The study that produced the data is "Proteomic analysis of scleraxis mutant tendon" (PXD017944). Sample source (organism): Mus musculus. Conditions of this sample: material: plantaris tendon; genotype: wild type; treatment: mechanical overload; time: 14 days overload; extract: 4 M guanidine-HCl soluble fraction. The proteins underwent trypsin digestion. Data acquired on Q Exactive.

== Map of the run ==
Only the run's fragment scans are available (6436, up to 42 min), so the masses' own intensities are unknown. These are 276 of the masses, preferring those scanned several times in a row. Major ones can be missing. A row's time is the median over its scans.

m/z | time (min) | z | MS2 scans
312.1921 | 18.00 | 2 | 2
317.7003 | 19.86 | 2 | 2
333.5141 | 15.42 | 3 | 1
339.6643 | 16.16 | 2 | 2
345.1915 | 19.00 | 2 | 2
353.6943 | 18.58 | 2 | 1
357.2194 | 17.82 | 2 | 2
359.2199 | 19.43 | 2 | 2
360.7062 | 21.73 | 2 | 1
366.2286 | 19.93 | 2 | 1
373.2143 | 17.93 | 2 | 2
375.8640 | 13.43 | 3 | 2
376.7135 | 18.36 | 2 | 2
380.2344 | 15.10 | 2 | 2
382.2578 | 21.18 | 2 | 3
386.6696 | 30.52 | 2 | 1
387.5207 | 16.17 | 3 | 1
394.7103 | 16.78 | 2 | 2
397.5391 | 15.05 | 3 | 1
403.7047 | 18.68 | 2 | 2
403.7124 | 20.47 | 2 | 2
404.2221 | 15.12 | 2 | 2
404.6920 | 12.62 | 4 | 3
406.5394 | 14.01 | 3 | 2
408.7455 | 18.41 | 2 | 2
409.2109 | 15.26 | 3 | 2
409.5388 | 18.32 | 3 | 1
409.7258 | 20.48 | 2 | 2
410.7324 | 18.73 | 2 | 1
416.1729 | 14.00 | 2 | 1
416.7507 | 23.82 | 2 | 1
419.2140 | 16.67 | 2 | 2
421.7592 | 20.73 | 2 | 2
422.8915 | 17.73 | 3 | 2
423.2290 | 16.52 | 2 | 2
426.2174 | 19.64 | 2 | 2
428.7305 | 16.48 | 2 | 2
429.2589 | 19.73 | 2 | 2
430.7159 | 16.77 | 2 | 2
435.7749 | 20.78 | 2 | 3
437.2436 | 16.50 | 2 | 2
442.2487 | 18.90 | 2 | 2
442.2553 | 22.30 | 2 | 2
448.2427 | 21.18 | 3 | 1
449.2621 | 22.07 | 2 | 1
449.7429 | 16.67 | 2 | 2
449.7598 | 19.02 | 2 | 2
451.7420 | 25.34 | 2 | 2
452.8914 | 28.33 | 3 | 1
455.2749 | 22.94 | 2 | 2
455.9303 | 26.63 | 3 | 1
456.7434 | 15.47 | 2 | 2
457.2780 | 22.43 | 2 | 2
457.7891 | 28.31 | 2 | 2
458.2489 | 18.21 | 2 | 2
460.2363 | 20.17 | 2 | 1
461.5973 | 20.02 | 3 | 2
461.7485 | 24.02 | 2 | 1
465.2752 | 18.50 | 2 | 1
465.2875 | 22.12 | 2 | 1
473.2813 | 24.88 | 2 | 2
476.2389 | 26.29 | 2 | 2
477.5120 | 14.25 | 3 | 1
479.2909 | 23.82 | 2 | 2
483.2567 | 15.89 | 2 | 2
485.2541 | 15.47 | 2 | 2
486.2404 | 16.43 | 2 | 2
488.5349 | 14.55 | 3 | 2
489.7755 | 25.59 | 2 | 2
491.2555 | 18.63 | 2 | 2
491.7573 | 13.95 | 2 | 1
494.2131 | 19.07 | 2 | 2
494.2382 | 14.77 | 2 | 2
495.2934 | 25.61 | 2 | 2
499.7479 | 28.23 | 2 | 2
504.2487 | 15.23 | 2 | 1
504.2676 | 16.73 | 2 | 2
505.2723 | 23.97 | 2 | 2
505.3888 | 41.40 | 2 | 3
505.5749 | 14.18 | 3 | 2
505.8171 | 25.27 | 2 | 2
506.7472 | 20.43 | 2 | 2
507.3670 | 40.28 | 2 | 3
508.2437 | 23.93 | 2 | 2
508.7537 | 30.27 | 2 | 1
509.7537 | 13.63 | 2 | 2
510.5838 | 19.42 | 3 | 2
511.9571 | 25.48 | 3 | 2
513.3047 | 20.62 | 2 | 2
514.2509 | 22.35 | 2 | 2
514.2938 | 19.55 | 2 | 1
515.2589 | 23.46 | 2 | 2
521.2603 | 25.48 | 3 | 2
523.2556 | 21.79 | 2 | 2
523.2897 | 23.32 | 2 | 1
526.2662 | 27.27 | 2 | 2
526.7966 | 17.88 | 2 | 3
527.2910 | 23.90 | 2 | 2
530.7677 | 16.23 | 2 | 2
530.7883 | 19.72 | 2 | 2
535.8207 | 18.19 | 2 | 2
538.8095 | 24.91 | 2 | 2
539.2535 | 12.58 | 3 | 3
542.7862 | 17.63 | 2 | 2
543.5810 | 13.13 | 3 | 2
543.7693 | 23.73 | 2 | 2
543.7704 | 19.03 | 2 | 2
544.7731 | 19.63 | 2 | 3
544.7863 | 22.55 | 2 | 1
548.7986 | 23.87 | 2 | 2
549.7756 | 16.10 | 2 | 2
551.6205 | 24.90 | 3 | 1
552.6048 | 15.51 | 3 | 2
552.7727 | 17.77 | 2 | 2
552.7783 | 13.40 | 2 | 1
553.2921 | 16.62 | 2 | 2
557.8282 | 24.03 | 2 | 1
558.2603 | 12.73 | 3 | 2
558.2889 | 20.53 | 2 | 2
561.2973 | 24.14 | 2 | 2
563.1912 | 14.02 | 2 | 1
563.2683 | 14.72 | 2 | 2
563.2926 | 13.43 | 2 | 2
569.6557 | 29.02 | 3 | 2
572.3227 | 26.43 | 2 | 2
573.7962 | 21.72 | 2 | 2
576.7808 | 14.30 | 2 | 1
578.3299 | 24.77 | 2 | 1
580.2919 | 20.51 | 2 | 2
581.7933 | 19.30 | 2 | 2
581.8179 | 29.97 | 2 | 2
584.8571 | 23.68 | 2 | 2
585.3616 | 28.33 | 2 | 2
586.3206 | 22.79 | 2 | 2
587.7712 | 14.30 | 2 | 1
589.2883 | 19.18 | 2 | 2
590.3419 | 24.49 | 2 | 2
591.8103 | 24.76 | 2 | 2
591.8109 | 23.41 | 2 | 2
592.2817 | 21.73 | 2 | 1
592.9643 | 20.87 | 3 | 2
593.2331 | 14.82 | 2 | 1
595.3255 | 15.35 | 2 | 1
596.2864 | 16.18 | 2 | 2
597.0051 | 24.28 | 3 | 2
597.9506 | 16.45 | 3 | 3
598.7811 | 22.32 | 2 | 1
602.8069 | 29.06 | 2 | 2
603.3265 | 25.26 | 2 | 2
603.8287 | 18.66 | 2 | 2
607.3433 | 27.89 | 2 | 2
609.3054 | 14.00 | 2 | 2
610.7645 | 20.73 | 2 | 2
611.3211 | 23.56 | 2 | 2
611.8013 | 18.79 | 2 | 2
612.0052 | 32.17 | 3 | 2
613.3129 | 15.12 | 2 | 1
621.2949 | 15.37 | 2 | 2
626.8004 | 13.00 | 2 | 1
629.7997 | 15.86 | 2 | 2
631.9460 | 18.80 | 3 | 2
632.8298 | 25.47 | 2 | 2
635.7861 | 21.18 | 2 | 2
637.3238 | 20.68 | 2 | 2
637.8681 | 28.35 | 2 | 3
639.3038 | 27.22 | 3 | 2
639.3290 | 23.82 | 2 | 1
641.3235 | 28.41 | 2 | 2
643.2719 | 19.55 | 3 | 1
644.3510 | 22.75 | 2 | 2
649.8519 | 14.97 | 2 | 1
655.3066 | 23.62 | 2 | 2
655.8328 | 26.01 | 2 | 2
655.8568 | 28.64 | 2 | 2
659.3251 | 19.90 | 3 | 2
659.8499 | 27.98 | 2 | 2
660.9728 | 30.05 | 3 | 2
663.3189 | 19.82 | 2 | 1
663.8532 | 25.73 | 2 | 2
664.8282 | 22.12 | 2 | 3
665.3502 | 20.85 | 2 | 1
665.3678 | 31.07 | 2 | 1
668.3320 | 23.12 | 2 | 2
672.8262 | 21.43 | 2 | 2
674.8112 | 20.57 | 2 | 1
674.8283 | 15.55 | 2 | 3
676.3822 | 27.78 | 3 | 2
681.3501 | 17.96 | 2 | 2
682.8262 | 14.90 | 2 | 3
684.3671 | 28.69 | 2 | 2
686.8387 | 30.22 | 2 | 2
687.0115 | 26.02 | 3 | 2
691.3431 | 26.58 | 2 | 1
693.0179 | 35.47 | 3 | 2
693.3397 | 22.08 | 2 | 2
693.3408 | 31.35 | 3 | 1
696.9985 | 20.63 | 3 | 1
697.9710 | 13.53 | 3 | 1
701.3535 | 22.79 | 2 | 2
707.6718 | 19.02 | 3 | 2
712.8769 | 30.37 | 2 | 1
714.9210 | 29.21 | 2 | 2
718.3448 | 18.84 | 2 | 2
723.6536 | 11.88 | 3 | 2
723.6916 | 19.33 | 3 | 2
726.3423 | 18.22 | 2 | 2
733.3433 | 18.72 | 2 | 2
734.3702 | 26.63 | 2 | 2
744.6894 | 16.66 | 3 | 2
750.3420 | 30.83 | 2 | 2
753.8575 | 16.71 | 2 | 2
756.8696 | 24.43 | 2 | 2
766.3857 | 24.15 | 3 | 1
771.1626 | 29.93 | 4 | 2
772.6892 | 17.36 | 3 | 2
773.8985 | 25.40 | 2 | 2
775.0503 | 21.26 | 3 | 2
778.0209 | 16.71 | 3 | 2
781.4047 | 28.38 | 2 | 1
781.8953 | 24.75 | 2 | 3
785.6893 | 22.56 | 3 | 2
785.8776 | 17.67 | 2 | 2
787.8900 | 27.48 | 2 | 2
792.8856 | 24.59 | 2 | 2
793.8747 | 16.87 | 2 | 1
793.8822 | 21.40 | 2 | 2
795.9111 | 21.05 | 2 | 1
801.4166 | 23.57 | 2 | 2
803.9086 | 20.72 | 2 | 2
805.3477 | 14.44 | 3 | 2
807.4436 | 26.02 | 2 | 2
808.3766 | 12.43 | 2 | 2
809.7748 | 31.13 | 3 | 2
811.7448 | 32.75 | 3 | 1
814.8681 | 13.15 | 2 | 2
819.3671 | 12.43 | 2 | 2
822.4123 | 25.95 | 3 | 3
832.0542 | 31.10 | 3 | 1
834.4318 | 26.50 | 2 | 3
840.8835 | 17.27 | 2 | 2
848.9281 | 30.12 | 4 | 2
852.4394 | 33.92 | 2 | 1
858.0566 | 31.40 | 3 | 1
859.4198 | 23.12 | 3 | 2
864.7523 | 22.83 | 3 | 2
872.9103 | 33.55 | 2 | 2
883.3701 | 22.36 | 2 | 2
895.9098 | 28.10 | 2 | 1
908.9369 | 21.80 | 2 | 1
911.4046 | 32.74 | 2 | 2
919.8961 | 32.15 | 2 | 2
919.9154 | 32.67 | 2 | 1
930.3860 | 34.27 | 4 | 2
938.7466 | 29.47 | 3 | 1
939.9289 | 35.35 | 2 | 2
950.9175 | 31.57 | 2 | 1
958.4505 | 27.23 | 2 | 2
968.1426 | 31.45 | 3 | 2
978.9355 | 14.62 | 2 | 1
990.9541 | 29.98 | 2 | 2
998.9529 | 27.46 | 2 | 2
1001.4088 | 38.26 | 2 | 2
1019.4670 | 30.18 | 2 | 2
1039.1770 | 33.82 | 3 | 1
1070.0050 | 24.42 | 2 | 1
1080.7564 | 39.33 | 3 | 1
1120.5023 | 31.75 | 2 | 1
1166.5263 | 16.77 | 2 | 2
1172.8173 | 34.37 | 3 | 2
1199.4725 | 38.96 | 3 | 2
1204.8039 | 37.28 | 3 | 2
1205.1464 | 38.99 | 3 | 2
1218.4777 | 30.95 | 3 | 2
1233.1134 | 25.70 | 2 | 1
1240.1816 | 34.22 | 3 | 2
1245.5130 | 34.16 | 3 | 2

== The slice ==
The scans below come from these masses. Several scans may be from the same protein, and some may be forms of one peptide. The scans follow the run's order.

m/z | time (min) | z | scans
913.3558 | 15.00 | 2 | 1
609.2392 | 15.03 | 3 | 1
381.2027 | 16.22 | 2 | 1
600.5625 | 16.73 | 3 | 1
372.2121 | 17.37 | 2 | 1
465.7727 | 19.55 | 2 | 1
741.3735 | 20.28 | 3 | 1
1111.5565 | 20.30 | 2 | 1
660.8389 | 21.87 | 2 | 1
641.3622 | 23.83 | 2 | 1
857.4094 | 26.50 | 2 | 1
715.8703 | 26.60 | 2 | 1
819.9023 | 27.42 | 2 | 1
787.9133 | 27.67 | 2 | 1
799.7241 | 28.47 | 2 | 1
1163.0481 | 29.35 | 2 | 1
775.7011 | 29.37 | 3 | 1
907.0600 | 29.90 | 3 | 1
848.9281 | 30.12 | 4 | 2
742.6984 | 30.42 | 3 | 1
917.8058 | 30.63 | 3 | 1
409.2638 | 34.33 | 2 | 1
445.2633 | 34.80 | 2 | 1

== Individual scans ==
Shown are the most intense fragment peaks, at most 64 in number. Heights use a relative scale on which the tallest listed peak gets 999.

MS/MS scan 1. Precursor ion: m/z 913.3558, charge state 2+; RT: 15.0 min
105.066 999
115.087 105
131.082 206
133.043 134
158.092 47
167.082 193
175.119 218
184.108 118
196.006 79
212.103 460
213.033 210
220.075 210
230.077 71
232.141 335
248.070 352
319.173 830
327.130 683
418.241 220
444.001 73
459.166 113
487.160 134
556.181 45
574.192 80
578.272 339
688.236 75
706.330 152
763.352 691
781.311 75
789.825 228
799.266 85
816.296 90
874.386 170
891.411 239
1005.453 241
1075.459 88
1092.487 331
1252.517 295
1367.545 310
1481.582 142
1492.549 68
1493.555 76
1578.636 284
Rank 1: SC(+57.02)PNDC(+57.02)SNQGQC(+57.02)VSGR [0.99]
Source protein: Tenascin (Tnc, Q80YX1)
Matched peaks:
105.066 999 ?
115.087 105 ?
131.082 206 ?
133.043 134 imm. C(cam)
158.092 47 y1-NH3
167.082 193 ?
175.119 218 y1
184.108 118 internal PN-CO
196.006 79 ?
212.103 460 internal PN
213.033 210 ?
220.075 210 a2
230.077 71 internal ND
232.141 335 y2
248.070 352 b2
319.173 830 y3
327.130 683 internal PND
418.241 220 y4
444.001 73 ?
459.166 113 b4
487.160 134 internal C(+57.02)PND
556.181 45 b5-H2O
574.192 80 b5
578.272 339 y5
688.236 75 internal PNDC(+57.02)SN
706.330 152 y6
763.352 691 y7
781.311 75 y14-NH3++
789.825 228 y14++
799.266 85 ?
816.296 90 ?
874.386 170 y8-NH3
891.411 239 y8
1005.453 241 y9
1075.459 88 y10-NH3
1092.487 331 y10
1252.517 295 y11
1367.545 310 y12
1481.582 142 y13
1492.549 68 ?
1493.555 76 ?
1578.636 284 y14

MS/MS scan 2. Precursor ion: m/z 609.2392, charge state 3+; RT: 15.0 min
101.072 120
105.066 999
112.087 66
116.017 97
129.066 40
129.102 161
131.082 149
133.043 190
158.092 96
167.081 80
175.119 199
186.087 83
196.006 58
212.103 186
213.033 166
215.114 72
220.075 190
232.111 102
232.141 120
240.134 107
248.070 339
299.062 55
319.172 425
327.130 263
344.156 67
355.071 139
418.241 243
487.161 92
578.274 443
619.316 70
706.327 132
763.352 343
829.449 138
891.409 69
The same neutral mass as scan 1, at another charge and at about the same time. The peaks in common include that scan's y1, y2, y3, y4, y5, y6, y7 and y8.
Rank 1: SC(+57.02)PNDC(+57.02)SNQGQC(+57.02)VSGR [0.99]
Source protein: Tenascin (Tnc, Q80YX1)
Matched peaks:
101.072 120 imm. Q
105.066 999 ?
112.087 66 imm. R-NH3
116.017 97 ?
129.066 40 ?
129.102 161 ?
131.082 149 ?
133.043 190 imm. C(cam)
158.092 96 y1-NH3
167.081 80 ?
175.119 199 y1
186.087 83 internal QG
196.006 58 ?
212.103 186 internal PN
213.033 166 ?
215.114 72 y2-NH3
220.075 190 a2
232.111 102 ?
232.141 120 y2
240.134 107 ?
248.070 339 b2
299.062 55 ?
319.172 425 y3
327.130 263 internal PND
344.156 67 ?
355.071 139 ?
418.241 243 y4
487.161 92 internal C(+57.02)PND
578.274 443 y5
619.316 70 ?
706.327 132 y6
763.352 343 y7
829.449 138 ?
891.409 69 y8

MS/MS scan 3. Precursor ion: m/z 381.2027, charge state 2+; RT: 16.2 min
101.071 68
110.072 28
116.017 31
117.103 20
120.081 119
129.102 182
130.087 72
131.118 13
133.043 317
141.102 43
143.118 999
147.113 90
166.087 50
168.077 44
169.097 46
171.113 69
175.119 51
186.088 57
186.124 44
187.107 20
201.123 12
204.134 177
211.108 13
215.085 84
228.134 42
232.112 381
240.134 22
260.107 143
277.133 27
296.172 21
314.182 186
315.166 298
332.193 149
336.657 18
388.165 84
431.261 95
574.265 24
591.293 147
Rank 1: GLC(+57.02)VQGK [0.99]
Source protein: Tenascin (Tnc, Q80YX1)
Matched peaks:
101.071 68 imm. Q
110.072 28 ?
116.017 31 ?
117.103 20 ?
120.081 119 ?
129.102 182 y1-H2O
130.087 72 y1-NH3
131.118 13 ?
133.043 317 imm. C(cam)
141.102 43 ?
143.118 999 a2
147.113 90 y1
166.087 50 ?
168.077 44 ?
169.097 46 ?
171.113 69 b2
175.119 51 ?
186.088 57 internal QG
186.124 44 y2-H2O
187.107 20 y2-NH3
201.123 12 ?
204.134 177 y2
211.108 13 ?
215.085 84 ?
228.134 42 internal VQ
232.112 381 internal C(+57.02)V-CO
240.134 22 ?
260.107 143 internal C(+57.02)V
277.133 27 ?
296.172 21 ?
314.182 186 y3-H2O
315.166 298 y3-NH3
332.193 149 y3
336.657 18 ?
388.165 84 internal C(+57.02)VQ
431.261 95 y4
574.265 24 y5-NH3
591.293 147 y5

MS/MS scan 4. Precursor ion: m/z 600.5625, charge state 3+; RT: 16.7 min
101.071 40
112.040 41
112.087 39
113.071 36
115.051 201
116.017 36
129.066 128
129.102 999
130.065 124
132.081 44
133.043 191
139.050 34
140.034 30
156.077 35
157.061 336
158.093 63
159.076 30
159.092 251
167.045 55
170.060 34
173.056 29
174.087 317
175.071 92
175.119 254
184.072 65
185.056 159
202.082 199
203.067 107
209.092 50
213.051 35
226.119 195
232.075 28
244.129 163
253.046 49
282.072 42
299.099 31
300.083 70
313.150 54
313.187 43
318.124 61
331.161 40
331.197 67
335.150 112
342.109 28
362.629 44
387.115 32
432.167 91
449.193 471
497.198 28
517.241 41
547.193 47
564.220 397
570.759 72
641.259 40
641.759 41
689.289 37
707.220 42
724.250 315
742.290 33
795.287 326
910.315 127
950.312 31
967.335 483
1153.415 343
Rank 1: NSDSDKWGDAC(+57.02)DNC(+57.02)R [0.99]
Source protein: Cartilage oligomeric matrix protein (Comp, Q9R0G6)
Matched peaks:
101.071 40 ?
112.040 41 ?
112.087 39 imm. R-NH3
113.071 36 ?
115.051 201 ?
116.017 36 ?
129.066 128 ?
129.102 999 ?
130.065 124 ?
132.081 44 ?
133.043 191 imm. C(cam)
139.050 34 ?
140.034 30 ?
156.077 35 ?
157.061 336 ?
158.093 63 y1-NH3
159.076 30 ?
159.092 251 imm. W
167.045 55 ?
170.060 34 ?
173.056 29 internal GD
174.087 317 a2
175.071 92 internal SD-CO
175.119 254 y1
184.072 65 b2-H2O
185.056 159 b2-NH3
202.082 199 b2
203.067 107 internal SD
209.092 50 ?
213.051 35 ?
226.119 195 ?
232.075 28 internal AC(+57.02)
244.129 163 internal DK
253.046 49 ?
282.072 42 ?
299.099 31 b3-H2O
300.083 70 b3-NH3
313.150 54 internal SDK-H2O
313.187 43 ?
318.124 61 y2-NH3
331.161 40 internal SDK
331.197 67 ?
335.150 112 y2
342.109 28 ?
362.629 44 y5++
387.115 32 b4-NH3
432.167 91 y3-NH3
449.193 471 y3
497.198 28 ?
517.241 41 internal SDKW
547.193 47 y4-NH3
564.220 397 y4
570.759 72 ?
641.259 40 y10++
641.759 41 y10++ M+1
689.289 37 ?
707.220 42 y5-NH3
724.250 315 y5
742.290 33 y12++
795.287 326 y6
910.315 127 y7
950.312 31 y8-NH3
967.335 483 y8
1153.415 343 y9

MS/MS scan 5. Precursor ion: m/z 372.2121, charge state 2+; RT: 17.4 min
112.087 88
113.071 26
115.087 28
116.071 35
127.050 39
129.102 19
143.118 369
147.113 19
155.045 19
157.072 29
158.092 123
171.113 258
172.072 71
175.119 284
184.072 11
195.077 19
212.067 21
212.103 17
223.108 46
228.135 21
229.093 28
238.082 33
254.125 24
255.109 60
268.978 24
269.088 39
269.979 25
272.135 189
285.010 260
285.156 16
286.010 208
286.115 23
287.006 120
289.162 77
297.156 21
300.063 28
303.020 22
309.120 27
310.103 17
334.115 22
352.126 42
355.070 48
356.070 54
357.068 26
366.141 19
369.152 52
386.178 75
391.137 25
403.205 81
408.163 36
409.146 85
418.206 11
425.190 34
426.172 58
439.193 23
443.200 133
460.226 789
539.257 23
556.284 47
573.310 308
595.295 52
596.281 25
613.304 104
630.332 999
Rank 1: LGLGNNR [0.99]
Source protein: Asporin (Aspn, Q99MQ4)
Matched peaks:
112.087 88 imm. R-NH3
113.071 26 ?
115.087 28 ?
116.071 35 ?
127.050 39 ?
129.102 19 ?
143.118 369 a2
147.113 19 ?
155.045 19 ?
157.072 29 ?
158.092 123 y1-NH3
171.113 258 b2
172.072 71 internal GN
175.119 284 y1
184.072 11 ?
195.077 19 ?
212.067 21 ?
212.103 17 ?
223.108 46 ?
228.135 21 internal GLG
229.093 28 internal NN
238.082 33 ?
254.125 24 ?
255.109 60 ?
268.978 24 ?
269.088 39 ?
269.979 25 ?
272.135 189 y2-NH3
285.010 260 ?
285.156 16 internal LGN
286.010 208 ?
286.115 23 internal GNN
287.006 120 ?
289.162 77 y2
297.156 21 ?
300.063 28 ?
303.020 22 ?
309.120 27 ?
310.103 17 ?
334.115 22 ?
352.126 42 ?
355.070 48 ?
356.070 54 ?
357.068 26 ?
366.141 19 ?
369.152 52 ?
386.178 75 y3-NH3
391.137 25 ?
403.205 81 y3
408.163 36 ?
409.146 85 ?
418.206 11 ?
425.190 34 ?
426.172 58 ?
439.193 23 ?
443.200 133 y4-NH3
460.226 789 y4
539.257 23 ?
556.284 47 y5-NH3
573.310 308 y5
595.295 52 ?
596.281 25 ?
613.304 104 y6-NH3
630.332 999 y6

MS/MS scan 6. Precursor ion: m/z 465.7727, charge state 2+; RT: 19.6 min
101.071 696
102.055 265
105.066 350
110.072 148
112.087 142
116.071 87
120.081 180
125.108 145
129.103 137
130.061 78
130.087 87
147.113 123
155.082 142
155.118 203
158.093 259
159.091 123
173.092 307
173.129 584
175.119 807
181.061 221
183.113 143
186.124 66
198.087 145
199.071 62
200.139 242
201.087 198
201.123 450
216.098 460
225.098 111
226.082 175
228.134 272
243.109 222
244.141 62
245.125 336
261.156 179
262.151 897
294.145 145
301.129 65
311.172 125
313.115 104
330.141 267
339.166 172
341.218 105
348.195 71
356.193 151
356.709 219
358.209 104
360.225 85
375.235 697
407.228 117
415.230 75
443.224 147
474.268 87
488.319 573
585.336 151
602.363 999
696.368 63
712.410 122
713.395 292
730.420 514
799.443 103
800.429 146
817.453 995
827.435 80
Rank 1: LSQNLISR [0.99]
Source protein: Prolargin (Prelp, Q9JK53)
Matched peaks:
101.071 696 imm. Q
102.055 265 ?
105.066 350 ?
110.072 148 ?
112.087 142 imm. R-NH3
116.071 87 ?
120.081 180 ?
125.108 145 ?
129.103 137 ?
130.061 78 ?
130.087 87 ?
147.113 123 ?
155.082 142 ?
155.118 203 ?
158.093 259 y1-NH3
159.091 123 ?
173.092 307 ?
173.129 584 a2
175.119 807 y1
181.061 221 ?
183.113 143 b2-H2O
186.124 66 ?
198.087 145 internal SQ-H2O
199.071 62 ?
200.139 242 internal NL-CO
201.087 198 ?
201.123 450 b2
216.098 460 internal SQ
225.098 111 ?
226.082 175 ?
228.134 272 internal NL
243.109 222 internal QN
244.141 62 y2-H2O
245.125 336 y2-NH3
261.156 179 ?
262.151 897 y2
294.145 145 ?
301.129 65 ?
311.172 125 b3-H2O
313.115 104 ?
330.141 267 internal SQN
339.166 172 ?
341.218 105 internal NLI
348.195 71 ?
356.193 151 internal QNL
356.709 219 y6-H2O++
358.209 104 y3-NH3
360.225 85 ?
375.235 697 y3
407.228 117 ?
415.230 75 a4
443.224 147 b4
474.268 87 ?
488.319 573 y4
585.336 151 y5-NH3
602.363 999 y5
696.368 63 ?
712.410 122 y6-H2O
713.395 292 y6-NH3
730.420 514 y6
799.443 103 y7-H2O
800.429 146 y7-NH3
817.453 995 y7
827.435 80 ?

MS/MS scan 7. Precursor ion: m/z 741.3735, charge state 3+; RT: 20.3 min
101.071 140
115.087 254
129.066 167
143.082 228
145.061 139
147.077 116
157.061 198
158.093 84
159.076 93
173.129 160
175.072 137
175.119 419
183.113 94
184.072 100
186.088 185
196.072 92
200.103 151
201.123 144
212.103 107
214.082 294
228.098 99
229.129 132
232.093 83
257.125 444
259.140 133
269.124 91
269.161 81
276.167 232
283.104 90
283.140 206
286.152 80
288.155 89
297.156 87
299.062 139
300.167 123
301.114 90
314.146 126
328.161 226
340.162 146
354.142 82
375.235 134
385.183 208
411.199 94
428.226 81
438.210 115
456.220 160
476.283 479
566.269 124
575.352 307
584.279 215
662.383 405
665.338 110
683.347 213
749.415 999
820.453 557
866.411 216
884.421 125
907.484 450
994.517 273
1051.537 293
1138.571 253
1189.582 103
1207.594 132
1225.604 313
Rank 1: AAGGAGAQVGGSISSGSSASSVTVTR [0.99]
Source protein: Prelamin-A/C (Lmna, P48678)
Matched peaks:
101.071 140 imm. Q
115.087 254 a2
129.066 167 internal AG
143.082 228 b2
145.061 139 internal GS
147.077 116 internal SS-CO
157.061 198 internal SS-H2O
158.093 84 y1-NH3
159.076 93 internal SA
173.129 160 internal SI-CO
175.072 137 internal SS
175.119 419 y1
183.113 94 internal SI-H2O
184.072 100 ?
186.088 185 internal AGG
196.072 92 ?
200.103 151 b3
201.123 144 internal SI
212.103 107 ?
214.082 294 internal SSG-H2O
228.098 99 ?
229.129 132 a4
232.093 83 internal SSG
257.125 444 b4
259.140 133 y2-NH3
269.124 91 ?
269.161 81 ?
276.167 232 y2
283.104 90 ?
283.140 206 ?
286.152 80 ?
288.155 89 internal SIS
297.156 87 ?
299.062 139 ?
300.167 123 a5
301.114 90 ?
314.146 126 ?
328.161 226 b5
340.162 146 ?
354.142 82 ?
375.235 134 y3
385.183 208 b6
411.199 94 ?
428.226 81 a7
438.210 115 b7-H2O
456.220 160 b7
476.283 479 y4
566.269 124 b8-H2O
575.352 307 y5
584.279 215 b8
662.383 405 y6
665.338 110 b9-H2O
683.347 213 b9
749.415 999 y7
820.453 557 y8
866.411 216 b12-H2O
884.421 125 b12
907.484 450 y9
994.517 273 y10
1051.537 293 y11
1138.571 253 y12
1189.582 103 ?
1207.594 132 y13-H2O
1225.604 313 y13

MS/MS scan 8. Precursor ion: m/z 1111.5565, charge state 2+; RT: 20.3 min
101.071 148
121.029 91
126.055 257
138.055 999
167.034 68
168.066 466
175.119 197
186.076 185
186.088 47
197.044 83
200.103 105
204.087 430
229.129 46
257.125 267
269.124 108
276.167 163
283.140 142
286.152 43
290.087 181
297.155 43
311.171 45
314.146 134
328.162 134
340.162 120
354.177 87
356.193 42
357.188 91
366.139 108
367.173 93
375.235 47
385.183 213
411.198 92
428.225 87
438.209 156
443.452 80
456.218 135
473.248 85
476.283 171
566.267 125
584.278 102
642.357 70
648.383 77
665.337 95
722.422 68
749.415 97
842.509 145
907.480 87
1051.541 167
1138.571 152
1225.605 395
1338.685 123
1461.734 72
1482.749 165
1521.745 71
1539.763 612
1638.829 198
The same neutral mass as scan 7, in a different charge state and at about the same time. Recurring here: scan 7's y2, y3, y4, y7, y9, y11, y12 and y13.
Rank 1: AAGGAGAQVGGSISSGSSASSVTVTR [0.99]
Source protein: Prelamin-A/C (Lmna, P48678)
Matched peaks:
101.071 148 imm. Q
121.029 91 ?
126.055 257 ?
138.055 999 ?
167.034 68 ?
168.066 466 ?
175.119 197 y1
186.076 185 ?
186.088 47 internal AGG
197.044 83 ?
200.103 105 b3
204.087 430 ?
229.129 46 a4
257.125 267 b4
269.124 108 ?
276.167 163 y2
283.140 142 ?
286.152 43 ?
290.087 181 ?
297.155 43 ?
311.171 45 ?
314.146 134 ?
328.162 134 b5
340.162 120 ?
354.177 87 ?
356.193 42 internal GAQV
357.188 91 a6
366.139 108 ?
367.173 93 b6-H2O
375.235 47 y3
385.183 213 b6
411.198 92 ?
428.225 87 a7
438.209 156 b7-H2O
443.452 80 ?
456.218 135 b7
473.248 85 ?
476.283 171 y4
566.267 125 b8-H2O
584.278 102 b8
642.357 70 ?
648.383 77 ?
665.337 95 b9-H2O
722.422 68 ?
749.415 97 y7
842.509 145 ?
907.480 87 y9
1051.541 167 y11
1138.571 152 y12
1225.605 395 y13
1338.685 123 y14
1461.734 72 ?
1482.749 165 y16
1521.745 71 y17-H2O
1539.763 612 y17
1638.829 198 y18

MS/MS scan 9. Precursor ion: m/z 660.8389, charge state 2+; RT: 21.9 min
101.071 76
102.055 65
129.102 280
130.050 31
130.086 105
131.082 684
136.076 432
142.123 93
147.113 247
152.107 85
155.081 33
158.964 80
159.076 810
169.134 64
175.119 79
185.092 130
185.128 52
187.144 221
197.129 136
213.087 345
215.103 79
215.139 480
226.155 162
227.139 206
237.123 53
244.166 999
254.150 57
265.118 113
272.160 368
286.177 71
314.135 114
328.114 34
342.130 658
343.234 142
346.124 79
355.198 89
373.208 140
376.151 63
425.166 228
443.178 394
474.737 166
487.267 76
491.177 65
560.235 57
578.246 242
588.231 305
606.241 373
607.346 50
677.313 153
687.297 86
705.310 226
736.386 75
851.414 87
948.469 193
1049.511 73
Rank 1: SALTPDETYVPK [0.99]
Source protein: Albumin (ALB, P02769, Bos taurus), a common contaminant
Matched peaks:
101.071 76 ?
102.055 65 imm. E
129.102 280 y1-H2O
130.050 31 ?
130.086 105 y1-NH3
131.082 684 a2
136.076 432 imm. Y
142.123 93 ?
147.113 247 y1
152.107 85 ?
155.081 33 ?
158.964 80 ?
159.076 810 b2
169.134 64 internal VP-CO
175.119 79 ?
185.092 130 internal PD-CO
185.128 52 internal AL
187.144 221 internal LT-CO
197.129 136 internal VP
213.087 345 internal PD
215.103 79 ?
215.139 480 internal LT
226.155 162 y2-H2O
227.139 206 y2-NH3
237.123 53 internal TY-CO
244.166 999 y2
254.150 57 b3-H2O
265.118 113 internal TY
272.160 368 b3
286.177 71 internal ALT
314.135 114 internal TPD
328.114 34 internal DET-H2O
342.130 658 internal PDE
343.234 142 y3
346.124 79 internal DET
355.198 89 b4-H2O
373.208 140 b4
376.151 63 ?
425.166 228 ?
443.178 394 internal TPDE
474.737 166 y8++
487.267 76 ?
491.177 65 ?
560.235 57 ?
578.246 242 ?
588.231 305 ?
606.241 373 internal PDETY
607.346 50 y5
677.313 153 ?
687.297 86 ?
705.310 226 internal PDETYV
736.386 75 y6
851.414 87 y7
948.469 193 y8
1049.511 73 y9

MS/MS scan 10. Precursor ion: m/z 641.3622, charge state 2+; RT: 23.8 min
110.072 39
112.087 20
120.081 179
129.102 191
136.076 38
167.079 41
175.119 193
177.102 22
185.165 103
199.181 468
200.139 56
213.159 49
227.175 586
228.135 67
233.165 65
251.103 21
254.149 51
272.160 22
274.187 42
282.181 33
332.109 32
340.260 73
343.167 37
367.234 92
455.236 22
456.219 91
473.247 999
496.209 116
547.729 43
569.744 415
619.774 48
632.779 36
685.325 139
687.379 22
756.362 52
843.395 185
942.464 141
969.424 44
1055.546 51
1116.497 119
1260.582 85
Rank 1: LLIVSAPDPSNR [0.99]
Source protein: Sushi repeat-containing protein SRPX2 (Srpx2, Q8R054)
Matched peaks:
110.072 39 ?
112.087 20 imm. R-NH3
120.081 179 ?
129.102 191 ?
136.076 38 ?
167.079 41 ?
175.119 193 y1
177.102 22 ?
185.165 103 internal IV-CO
199.181 468 a2
200.139 56 ?
213.159 49 internal IV
227.175 586 b2
228.135 67 ?
233.165 65 ?
251.103 21 ?
254.149 51 ?
272.160 22 ?
274.187 42 ?
282.181 33 ?
332.109 32 ?
340.260 73 b3
343.167 37 y6++
367.234 92 ?
455.236 22 y4-H2O
456.219 91 y4-NH3
473.247 999 y4
496.209 116 ?
547.729 43 ?
569.744 415 ?
619.774 48 ?
632.779 36 ?
685.325 139 y6
687.379 22 ?
756.362 52 y7
843.395 185 y8
942.464 141 y9
969.424 44 ?
1055.546 51 y10
1116.497 119 ?
1260.582 85 ?

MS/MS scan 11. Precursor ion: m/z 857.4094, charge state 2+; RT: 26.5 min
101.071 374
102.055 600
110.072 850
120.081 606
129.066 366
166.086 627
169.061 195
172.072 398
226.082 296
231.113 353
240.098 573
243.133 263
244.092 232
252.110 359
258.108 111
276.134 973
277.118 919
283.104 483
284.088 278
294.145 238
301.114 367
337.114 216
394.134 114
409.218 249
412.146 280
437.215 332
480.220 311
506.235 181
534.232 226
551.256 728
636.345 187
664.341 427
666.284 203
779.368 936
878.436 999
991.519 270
Rank 1: unassigned

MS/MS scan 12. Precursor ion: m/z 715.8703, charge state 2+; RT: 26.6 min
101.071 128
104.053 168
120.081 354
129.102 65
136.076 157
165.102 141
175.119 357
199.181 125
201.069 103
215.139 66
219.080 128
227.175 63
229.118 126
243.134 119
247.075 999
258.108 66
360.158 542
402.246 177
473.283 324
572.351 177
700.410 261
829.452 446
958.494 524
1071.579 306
Rank 1: MDLLEEQVAGAVR [0.99]
Source protein: EMILIN-1 (Emilin1, Q99K41)
Matched peaks:
101.071 128 imm. Q
104.053 168 imm. M
120.081 354 ?
129.102 65 ?
136.076 157 ?
165.102 141 ?
175.119 357 y1
199.181 125 internal LL-CO
201.069 103 ?
215.139 66 internal LE-CO
219.080 128 a2
227.175 63 internal LL
229.118 126 internal DL
243.134 119 internal LE
247.075 999 b2
258.108 66 internal EQ
360.158 542 b3
402.246 177 y4
473.283 324 y5
572.351 177 y6
700.410 261 y7
829.452 446 y8
958.494 524 y9
1071.579 306 y10

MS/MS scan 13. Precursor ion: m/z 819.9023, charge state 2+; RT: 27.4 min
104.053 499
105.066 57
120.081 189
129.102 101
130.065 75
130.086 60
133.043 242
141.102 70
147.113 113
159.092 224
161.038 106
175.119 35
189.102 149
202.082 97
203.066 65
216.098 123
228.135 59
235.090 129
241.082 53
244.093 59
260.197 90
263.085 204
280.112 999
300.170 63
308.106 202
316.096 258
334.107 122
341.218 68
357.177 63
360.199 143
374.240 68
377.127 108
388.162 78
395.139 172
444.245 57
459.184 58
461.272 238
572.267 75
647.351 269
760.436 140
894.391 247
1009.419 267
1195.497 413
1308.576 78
Rank 1: C(+57.02)FSQENIIWSNLK [0.99]
Source protein: Thrombospondin-4 (Thbs4, Q9Z1T2)
Matched peaks:
104.053 499 ?
105.066 57 ?
120.081 189 imm. F
129.102 101 y1-H2O
130.065 75 ?
130.086 60 y1-NH3
133.043 242 a1
141.102 70 ?
147.113 113 y1
159.092 224 imm. W
161.038 106 ?
175.119 35 ?
189.102 149 ?
202.082 97 internal SN
203.066 65 ?
216.098 123 internal SQ
228.135 59 internal NI
235.090 129 ?
241.082 53 ?
244.093 59 internal EN
260.197 90 y2
263.085 204 ?
280.112 999 a2
300.170 63 internal IW
308.106 202 b2
316.096 258 ?
334.107 122 ?
341.218 68 internal NII
357.177 63 internal ENI
360.199 143 ?
374.240 68 y3
377.127 108 b3-H2O
388.162 78 internal WSN
395.139 172 b3
444.245 57 y4-NH3
459.184 58 internal SQEN
461.272 238 y4
572.267 75 ?
647.351 269 y5
760.436 140 y6
894.391 247 ?
1009.419 267 ?
1195.497 413 ?
1308.576 78 ?

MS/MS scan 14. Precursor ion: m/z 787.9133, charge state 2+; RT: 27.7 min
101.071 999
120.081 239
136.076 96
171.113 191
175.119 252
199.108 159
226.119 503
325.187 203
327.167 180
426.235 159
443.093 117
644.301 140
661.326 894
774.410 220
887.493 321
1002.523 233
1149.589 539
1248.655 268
Rank 1: TPQVFDLLPSSSQR [0.99]
Source protein: Thrombospondin-4 (Thbs4, Q9Z1T2)
Matched peaks:
101.071 999 imm. Q
120.081 239 imm. F
136.076 96 ?
171.113 191 a2
175.119 252 y1
199.108 159 b2
226.119 503 internal PQ
325.187 203 internal PQV
327.167 180 b3
426.235 159 b4
443.093 117 ?
644.301 140 y6-NH3
661.326 894 y6
774.410 220 y7
887.493 321 y8
1002.523 233 y9
1149.589 539 y10
1248.655 268 y11

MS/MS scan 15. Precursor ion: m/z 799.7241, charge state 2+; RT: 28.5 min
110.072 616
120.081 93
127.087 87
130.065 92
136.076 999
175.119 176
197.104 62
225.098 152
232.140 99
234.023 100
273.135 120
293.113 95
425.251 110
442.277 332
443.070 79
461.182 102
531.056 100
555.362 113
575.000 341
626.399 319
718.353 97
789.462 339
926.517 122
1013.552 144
Rank 1: no confident match

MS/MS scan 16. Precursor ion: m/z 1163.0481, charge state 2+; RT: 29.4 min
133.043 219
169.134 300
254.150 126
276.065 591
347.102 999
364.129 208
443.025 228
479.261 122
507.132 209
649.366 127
Rank 1: C(+57.02)DAC(+57.02)PVGFTGPMVQGVGINFAK [0.60]
Source protein: Thrombospondin-4 (Thbs4, Q9Z1T2), if the peptide is right
Matched peaks:
133.043 219 a1
169.134 300 ?
254.150 126 internal PVG
276.065 591 b2
347.102 999 b3
364.129 208 ?
443.025 228 ?
479.261 122 y4
507.132 209 b4
649.366 127 y6

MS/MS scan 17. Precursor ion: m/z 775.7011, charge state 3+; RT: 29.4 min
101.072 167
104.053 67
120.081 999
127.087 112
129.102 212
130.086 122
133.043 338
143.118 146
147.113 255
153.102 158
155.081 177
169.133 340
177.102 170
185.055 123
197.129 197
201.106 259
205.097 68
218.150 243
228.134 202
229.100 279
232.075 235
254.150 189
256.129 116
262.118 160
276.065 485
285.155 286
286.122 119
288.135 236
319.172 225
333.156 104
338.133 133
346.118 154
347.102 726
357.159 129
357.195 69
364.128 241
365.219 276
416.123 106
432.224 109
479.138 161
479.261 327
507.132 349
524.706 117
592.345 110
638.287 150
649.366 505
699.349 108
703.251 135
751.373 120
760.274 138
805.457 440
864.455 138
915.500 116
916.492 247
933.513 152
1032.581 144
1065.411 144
Rank 1: C(+57.02)DAC(+57.02)PVGFTGPMVQGVGINFAK [0.99]
Source protein: Thrombospondin-4 (Thbs4, Q9Z1T2)
Matched peaks:
101.072 167 imm. Q
104.053 67 imm. M
120.081 999 imm. F
127.087 112 internal GP-CO
129.102 212 y1-H2O
130.086 122 y1-NH3
133.043 338 a1
143.118 146 ?
147.113 255 y1
153.102 158 ?
155.081 177 internal GP
169.133 340 internal PV-CO
177.102 170 internal GF-CO
185.055 123 ?
197.129 197 internal PV
201.106 259 internal PM-CO
205.097 68 internal GF
218.150 243 y2
228.134 202 internal VQ
229.100 279 internal PM
232.075 235 ?
254.150 189 internal PVG
256.129 116 internal TGP
262.118 160 internal NF
276.065 485 b2
285.155 286 internal VQG
286.122 119 internal GPM
288.135 236 ?
319.172 225 ?
333.156 104 internal NFA
338.133 133 ?
346.118 154 ?
347.102 726 b3
357.159 129 internal C(+57.02)PV
357.195 69 ?
364.128 241 ?
365.219 276 y3
416.123 106 ?
432.224 109 internal GINF
479.138 161 a4
479.261 327 y4
507.132 349 b4
524.706 117 ?
592.345 110 y5
638.287 150 ?
649.366 505 y6
699.349 108 ?
703.251 135 b6
751.373 120 ?
760.274 138 b7
805.457 440 y8
864.455 138 ?
915.500 116 ?
916.492 247 y9-NH3
933.513 152 y9
1032.581 144 y10
1065.411 144 b10
Probably co-isolated: AC(+57.02)NLEVILGFDGSR (2+, m/z 775.89): 232.075 (b2) | 319.172 (y3) | 346.118 (b3) | 638.287 (y6) | 751.373 (y7) | 864.455 (y8)

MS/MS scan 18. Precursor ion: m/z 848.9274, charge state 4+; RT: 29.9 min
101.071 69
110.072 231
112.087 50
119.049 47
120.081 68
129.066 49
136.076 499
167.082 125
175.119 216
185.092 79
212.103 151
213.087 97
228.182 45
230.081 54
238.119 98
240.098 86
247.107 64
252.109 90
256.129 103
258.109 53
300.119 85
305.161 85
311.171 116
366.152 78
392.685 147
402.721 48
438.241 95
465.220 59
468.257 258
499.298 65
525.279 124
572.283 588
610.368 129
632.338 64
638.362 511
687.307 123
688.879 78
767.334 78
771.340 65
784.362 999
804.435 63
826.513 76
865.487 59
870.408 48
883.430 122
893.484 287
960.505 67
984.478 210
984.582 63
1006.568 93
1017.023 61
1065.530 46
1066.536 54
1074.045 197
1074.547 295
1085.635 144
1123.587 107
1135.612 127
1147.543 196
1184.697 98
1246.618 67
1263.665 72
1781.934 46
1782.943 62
Rank 1: RVPDGLPSALEQLYLEHNNVYTVPDSYFR [0.99]
Source protein: Fibromodulin (Fmod, P50608)
Matched peaks:
101.071 69 imm. Q
110.072 231 imm. H
112.087 50 imm. R-NH3
119.049 47 ?
120.081 68 b2-NH3++
129.066 49 ?
136.076 499 imm. Y
167.082 125 internal PS-H2O
175.119 216 y1
185.092 79 internal PS
212.103 151 ?
213.087 97 internal PD
228.182 45 a2
230.081 54 ?
238.119 98 internal PSA-H2O
240.098 86 internal EQ-H2O
247.107 64 ?
252.109 90 internal HN
256.129 103 internal PSA
258.109 53 internal EQ
300.119 85 internal PDS
305.161 85 y2-NH3
311.171 116 b6-NH3++
366.152 78 internal HNN
392.685 147 y6++
402.721 48 b8-H2O++
438.241 95 b9-H2O++
465.220 59 internal HNNV
468.257 258 b4
499.298 65 ?
525.279 124 b5
572.283 588 y4
610.368 129 a6
632.338 64 b12++
638.362 511 b6
687.307 123 y5
688.879 78 b13++
767.334 78 y6-NH3
771.340 65 ?
784.362 999 y6
804.435 63 b8-H2O
826.513 76 ?
865.487 59 a9
870.408 48 ?
883.430 122 y7
893.484 287 b9
960.505 67 ?
984.478 210 y8
984.582 63 ?
1006.568 93 b10
1017.023 61 b18++
1065.530 46 ?
1066.536 54 ?
1074.045 197 b19++
1074.547 295 b19++ M+1
1085.635 144 ?
1123.587 107 b20++
1135.612 127 b11
1147.543 196 y9
1184.697 98 ?
1246.618 67 y10
1263.665 72 b12
1781.934 46 b16
1782.943 62 b16 M+1

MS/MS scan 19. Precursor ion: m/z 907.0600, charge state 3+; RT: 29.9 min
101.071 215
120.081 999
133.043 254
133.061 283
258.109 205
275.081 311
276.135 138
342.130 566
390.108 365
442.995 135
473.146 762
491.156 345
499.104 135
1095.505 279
Rank 1: C(+57.02)NDTIPEDFQEFQTQSFDRLDN [0.60]
Source protein: Thrombospondin-4 (Thbs4, Q9Z1T2), if the peptide is right
Matched peaks:
101.071 215 imm. Q
120.081 999 imm. F
133.043 254 a1
133.061 283 y1
258.109 205 internal QE
275.081 311 b2
276.135 138 internal FQ
342.130 566 internal PED
390.108 365 b3
442.995 135 ?
473.146 762 b4-H2O
491.156 345 b4
499.104 135 ?
1095.505 279 y9

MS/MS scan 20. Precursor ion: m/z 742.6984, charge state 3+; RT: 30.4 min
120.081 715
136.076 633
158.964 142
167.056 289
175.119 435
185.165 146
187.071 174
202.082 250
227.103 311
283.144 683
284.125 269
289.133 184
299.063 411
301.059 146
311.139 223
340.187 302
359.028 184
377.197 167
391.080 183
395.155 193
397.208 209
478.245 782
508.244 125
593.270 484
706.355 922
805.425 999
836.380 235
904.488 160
Rank 1: FYEGPELVADSNVVLDTAMR [0.90]
Source protein: Cartilage oligomeric matrix protein (Comp, Q9R0G6)
Matched peaks:
120.081 715 imm. F
136.076 633 imm. Y
158.964 142 ?
167.056 289 ?
175.119 435 y1
185.165 146 ?
187.071 174 internal EG
202.082 250 internal SN
227.103 311 internal PE
283.144 683 a2
284.125 269 internal EGP
289.133 184 y2-NH3
299.063 411 ?
301.059 146 ?
311.139 223 b2
340.187 302 internal PEL
359.028 184 ?
377.197 167 y3
391.080 183 ?
395.155 193 ?
397.208 209 internal GPEL
478.245 782 y4
508.244 125 ?
593.270 484 y5
706.355 922 y6
805.425 999 y7
836.380 235 b7
904.488 160 y8

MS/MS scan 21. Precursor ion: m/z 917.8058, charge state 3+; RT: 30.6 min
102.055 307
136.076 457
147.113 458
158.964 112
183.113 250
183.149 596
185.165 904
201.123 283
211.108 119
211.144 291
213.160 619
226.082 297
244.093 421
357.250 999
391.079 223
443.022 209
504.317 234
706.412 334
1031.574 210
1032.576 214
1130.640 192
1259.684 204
Rank 1: IVYTSADGTEINEVEVDPITTFPLK [0.90]
Source protein: Collagen alpha-1(XIV) chain (Col14a1, Q80X19)
Matched peaks:
102.055 307 imm. E
136.076 457 imm. Y
147.113 458 y1
158.964 112 ?
183.113 250 ?
183.149 596 internal PI-CO
185.165 904 a2
201.123 283 ?
211.108 119 ?
211.144 291 internal PI
213.160 619 b2
226.082 297 internal NE-H2O
244.093 421 internal NE
357.250 999 y3
391.079 223 ?
443.022 209 ?
504.317 234 y4
706.412 334 y6
1031.574 210 y9
1032.576 214 y9 M+1
1130.640 192 y10
1259.684 204 y11

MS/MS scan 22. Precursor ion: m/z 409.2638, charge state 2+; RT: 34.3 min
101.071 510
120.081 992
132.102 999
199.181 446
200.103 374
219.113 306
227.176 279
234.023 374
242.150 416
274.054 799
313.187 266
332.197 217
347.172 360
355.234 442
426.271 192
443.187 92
Rank 1: LLQAFII [0.95]
Source protein: Keratocan (Kera, O35367)
Matched peaks:
101.071 510 imm. Q
120.081 992 imm. F
132.102 999 y1
199.181 446 a2
200.103 374 internal QA
219.113 306 internal AF
227.176 279 b2
234.023 374 ?
242.150 416 internal LQ
274.054 799 ?
313.187 266 internal LQA
332.197 217 internal AFI
347.172 360 internal QAF
355.234 442 b3
426.271 192 b4
443.187 92 ?

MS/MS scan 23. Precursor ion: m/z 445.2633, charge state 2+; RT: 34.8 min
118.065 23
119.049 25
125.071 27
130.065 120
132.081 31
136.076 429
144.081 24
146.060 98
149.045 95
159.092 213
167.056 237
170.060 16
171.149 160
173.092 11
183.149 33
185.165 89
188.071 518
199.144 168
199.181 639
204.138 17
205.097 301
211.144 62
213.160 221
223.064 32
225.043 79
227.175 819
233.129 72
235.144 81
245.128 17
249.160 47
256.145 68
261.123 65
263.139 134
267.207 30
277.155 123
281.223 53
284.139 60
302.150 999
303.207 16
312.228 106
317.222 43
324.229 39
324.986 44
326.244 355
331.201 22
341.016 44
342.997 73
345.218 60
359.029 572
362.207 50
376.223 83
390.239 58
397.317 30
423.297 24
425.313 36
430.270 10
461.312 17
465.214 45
Rank 1: LLVVYPW [0.95]
Source protein: Beta-globin (Hbbt1, A8DUK2) (or a close relative)
Matched peaks:
118.065 23 ?
119.049 25 ?
125.071 27 ?
130.065 120 ?
132.081 31 ?
136.076 429 imm. Y
144.081 24 ?
146.060 98 ?
149.045 95 ?
159.092 213 imm. W
167.056 237 ?
170.060 16 ?
171.149 160 internal VV-CO
173.092 11 ?
183.149 33 ?
185.165 89 internal LV-CO
188.071 518 ?
199.144 168 internal VV
199.181 639 a2
204.138 17 ?
205.097 301 y1
211.144 62 ?
213.160 221 internal LV
223.064 32 ?
225.043 79 ?
227.175 819 b2
233.129 72 internal YP-CO
235.144 81 internal VY-CO
245.128 17 ?
249.160 47 ?
256.145 68 ?
261.123 65 internal YP
263.139 134 internal VY
267.207 30 ?
277.155 123 ?
281.223 53 ?
284.139 60 y2-H2O
302.150 999 y2
303.207 16 ?
312.228 106 internal LVV
317.222 43 ?
324.229 39 ?
324.986 44 ?
326.244 355 b3
331.201 22 ?
341.016 44 ?
342.997 73 ?
345.218 60 ?
359.029 572 ?
362.207 50 internal VVY
376.223 83 ?
390.239 58 ?
397.317 30 a4
423.297 24 ?
425.313 36 b4
430.270 10 ?
461.312 17 ?
465.214 45 y3

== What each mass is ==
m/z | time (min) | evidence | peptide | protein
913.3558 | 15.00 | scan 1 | SC(+57.02)PNDC(+57.02)SNQGQC(+57.02)VSGR | Tnc
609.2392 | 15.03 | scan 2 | SC(+57.02)PNDC(+57.02)SNQGQC(+57.02)VSGR | Tnc
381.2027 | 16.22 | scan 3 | GLC(+57.02)VQGK | Tnc
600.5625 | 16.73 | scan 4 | NSDSDKWGDAC(+57.02)DNC(+57.02)R | Comp
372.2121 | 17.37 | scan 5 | LGLGNNR | Aspn
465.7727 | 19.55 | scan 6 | LSQNLISR | Prelp
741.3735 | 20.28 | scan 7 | AAGGAGAQVGGSISSGSSASSVTVTR | Lmna
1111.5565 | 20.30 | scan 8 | AAGGAGAQVGGSISSGSSASSVTVTR | Lmna
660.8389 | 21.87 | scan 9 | SALTPDETYVPK | ALB of Bos taurus, a contaminant
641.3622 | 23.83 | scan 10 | LLIVSAPDPSNR | Srpx2
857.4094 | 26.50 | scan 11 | unknown | -
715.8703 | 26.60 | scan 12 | MDLLEEQVAGAVR | Emilin1
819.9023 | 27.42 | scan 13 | C(+57.02)FSQENIIWSNLK | Thbs4
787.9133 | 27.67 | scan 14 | TPQVFDLLPSSSQR | Thbs4
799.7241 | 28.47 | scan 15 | unknown | -
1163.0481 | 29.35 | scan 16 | C(+57.02)DAC(+57.02)PVGFTGPMVQGVGINFAK (uncertain) | Thbs4, if the peptide is right
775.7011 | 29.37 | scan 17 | C(+57.02)DAC(+57.02)PVGFTGPMVQGVGINFAK | Thbs4
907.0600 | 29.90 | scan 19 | C(+57.02)NDTIPEDFQEFQTQSFDRLDN (uncertain) | Thbs4, if the peptide is right
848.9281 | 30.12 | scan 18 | RVPDGLPSALEQLYLEHNNVYTVPDSYFR | Fmod
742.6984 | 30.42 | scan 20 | FYEGPELVADSNVVLDTAMR | Comp
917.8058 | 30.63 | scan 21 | IVYTSADGTEINEVEVDPITTFPLK | Col14a1
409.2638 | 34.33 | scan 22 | LLQAFII | Kera
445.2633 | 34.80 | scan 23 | LLVVYPW | Hbbt1 (or a close relative)

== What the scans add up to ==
- Scans 1, 2 and 3: 2 peptides of Tenascin (Tnc, Q80YX1). These scans cover residues 447-453 and 593-608 of its 2110 residues.
- Scans 4 and 20: 2 peptides of Cartilage oligomeric matrix protein (Comp, Q9R0G6). These scans cover residues 336-350 and 697-716 of its 755 residues.
- Scans 13, 14 and 17: 3 peptides of Thrombospondin-4 (Thbs4, Q9Z1T2). These scans cover residues 29-42, 352-373 and 927-939 of its 963 residues. Scans 16 and 19 may belong here too.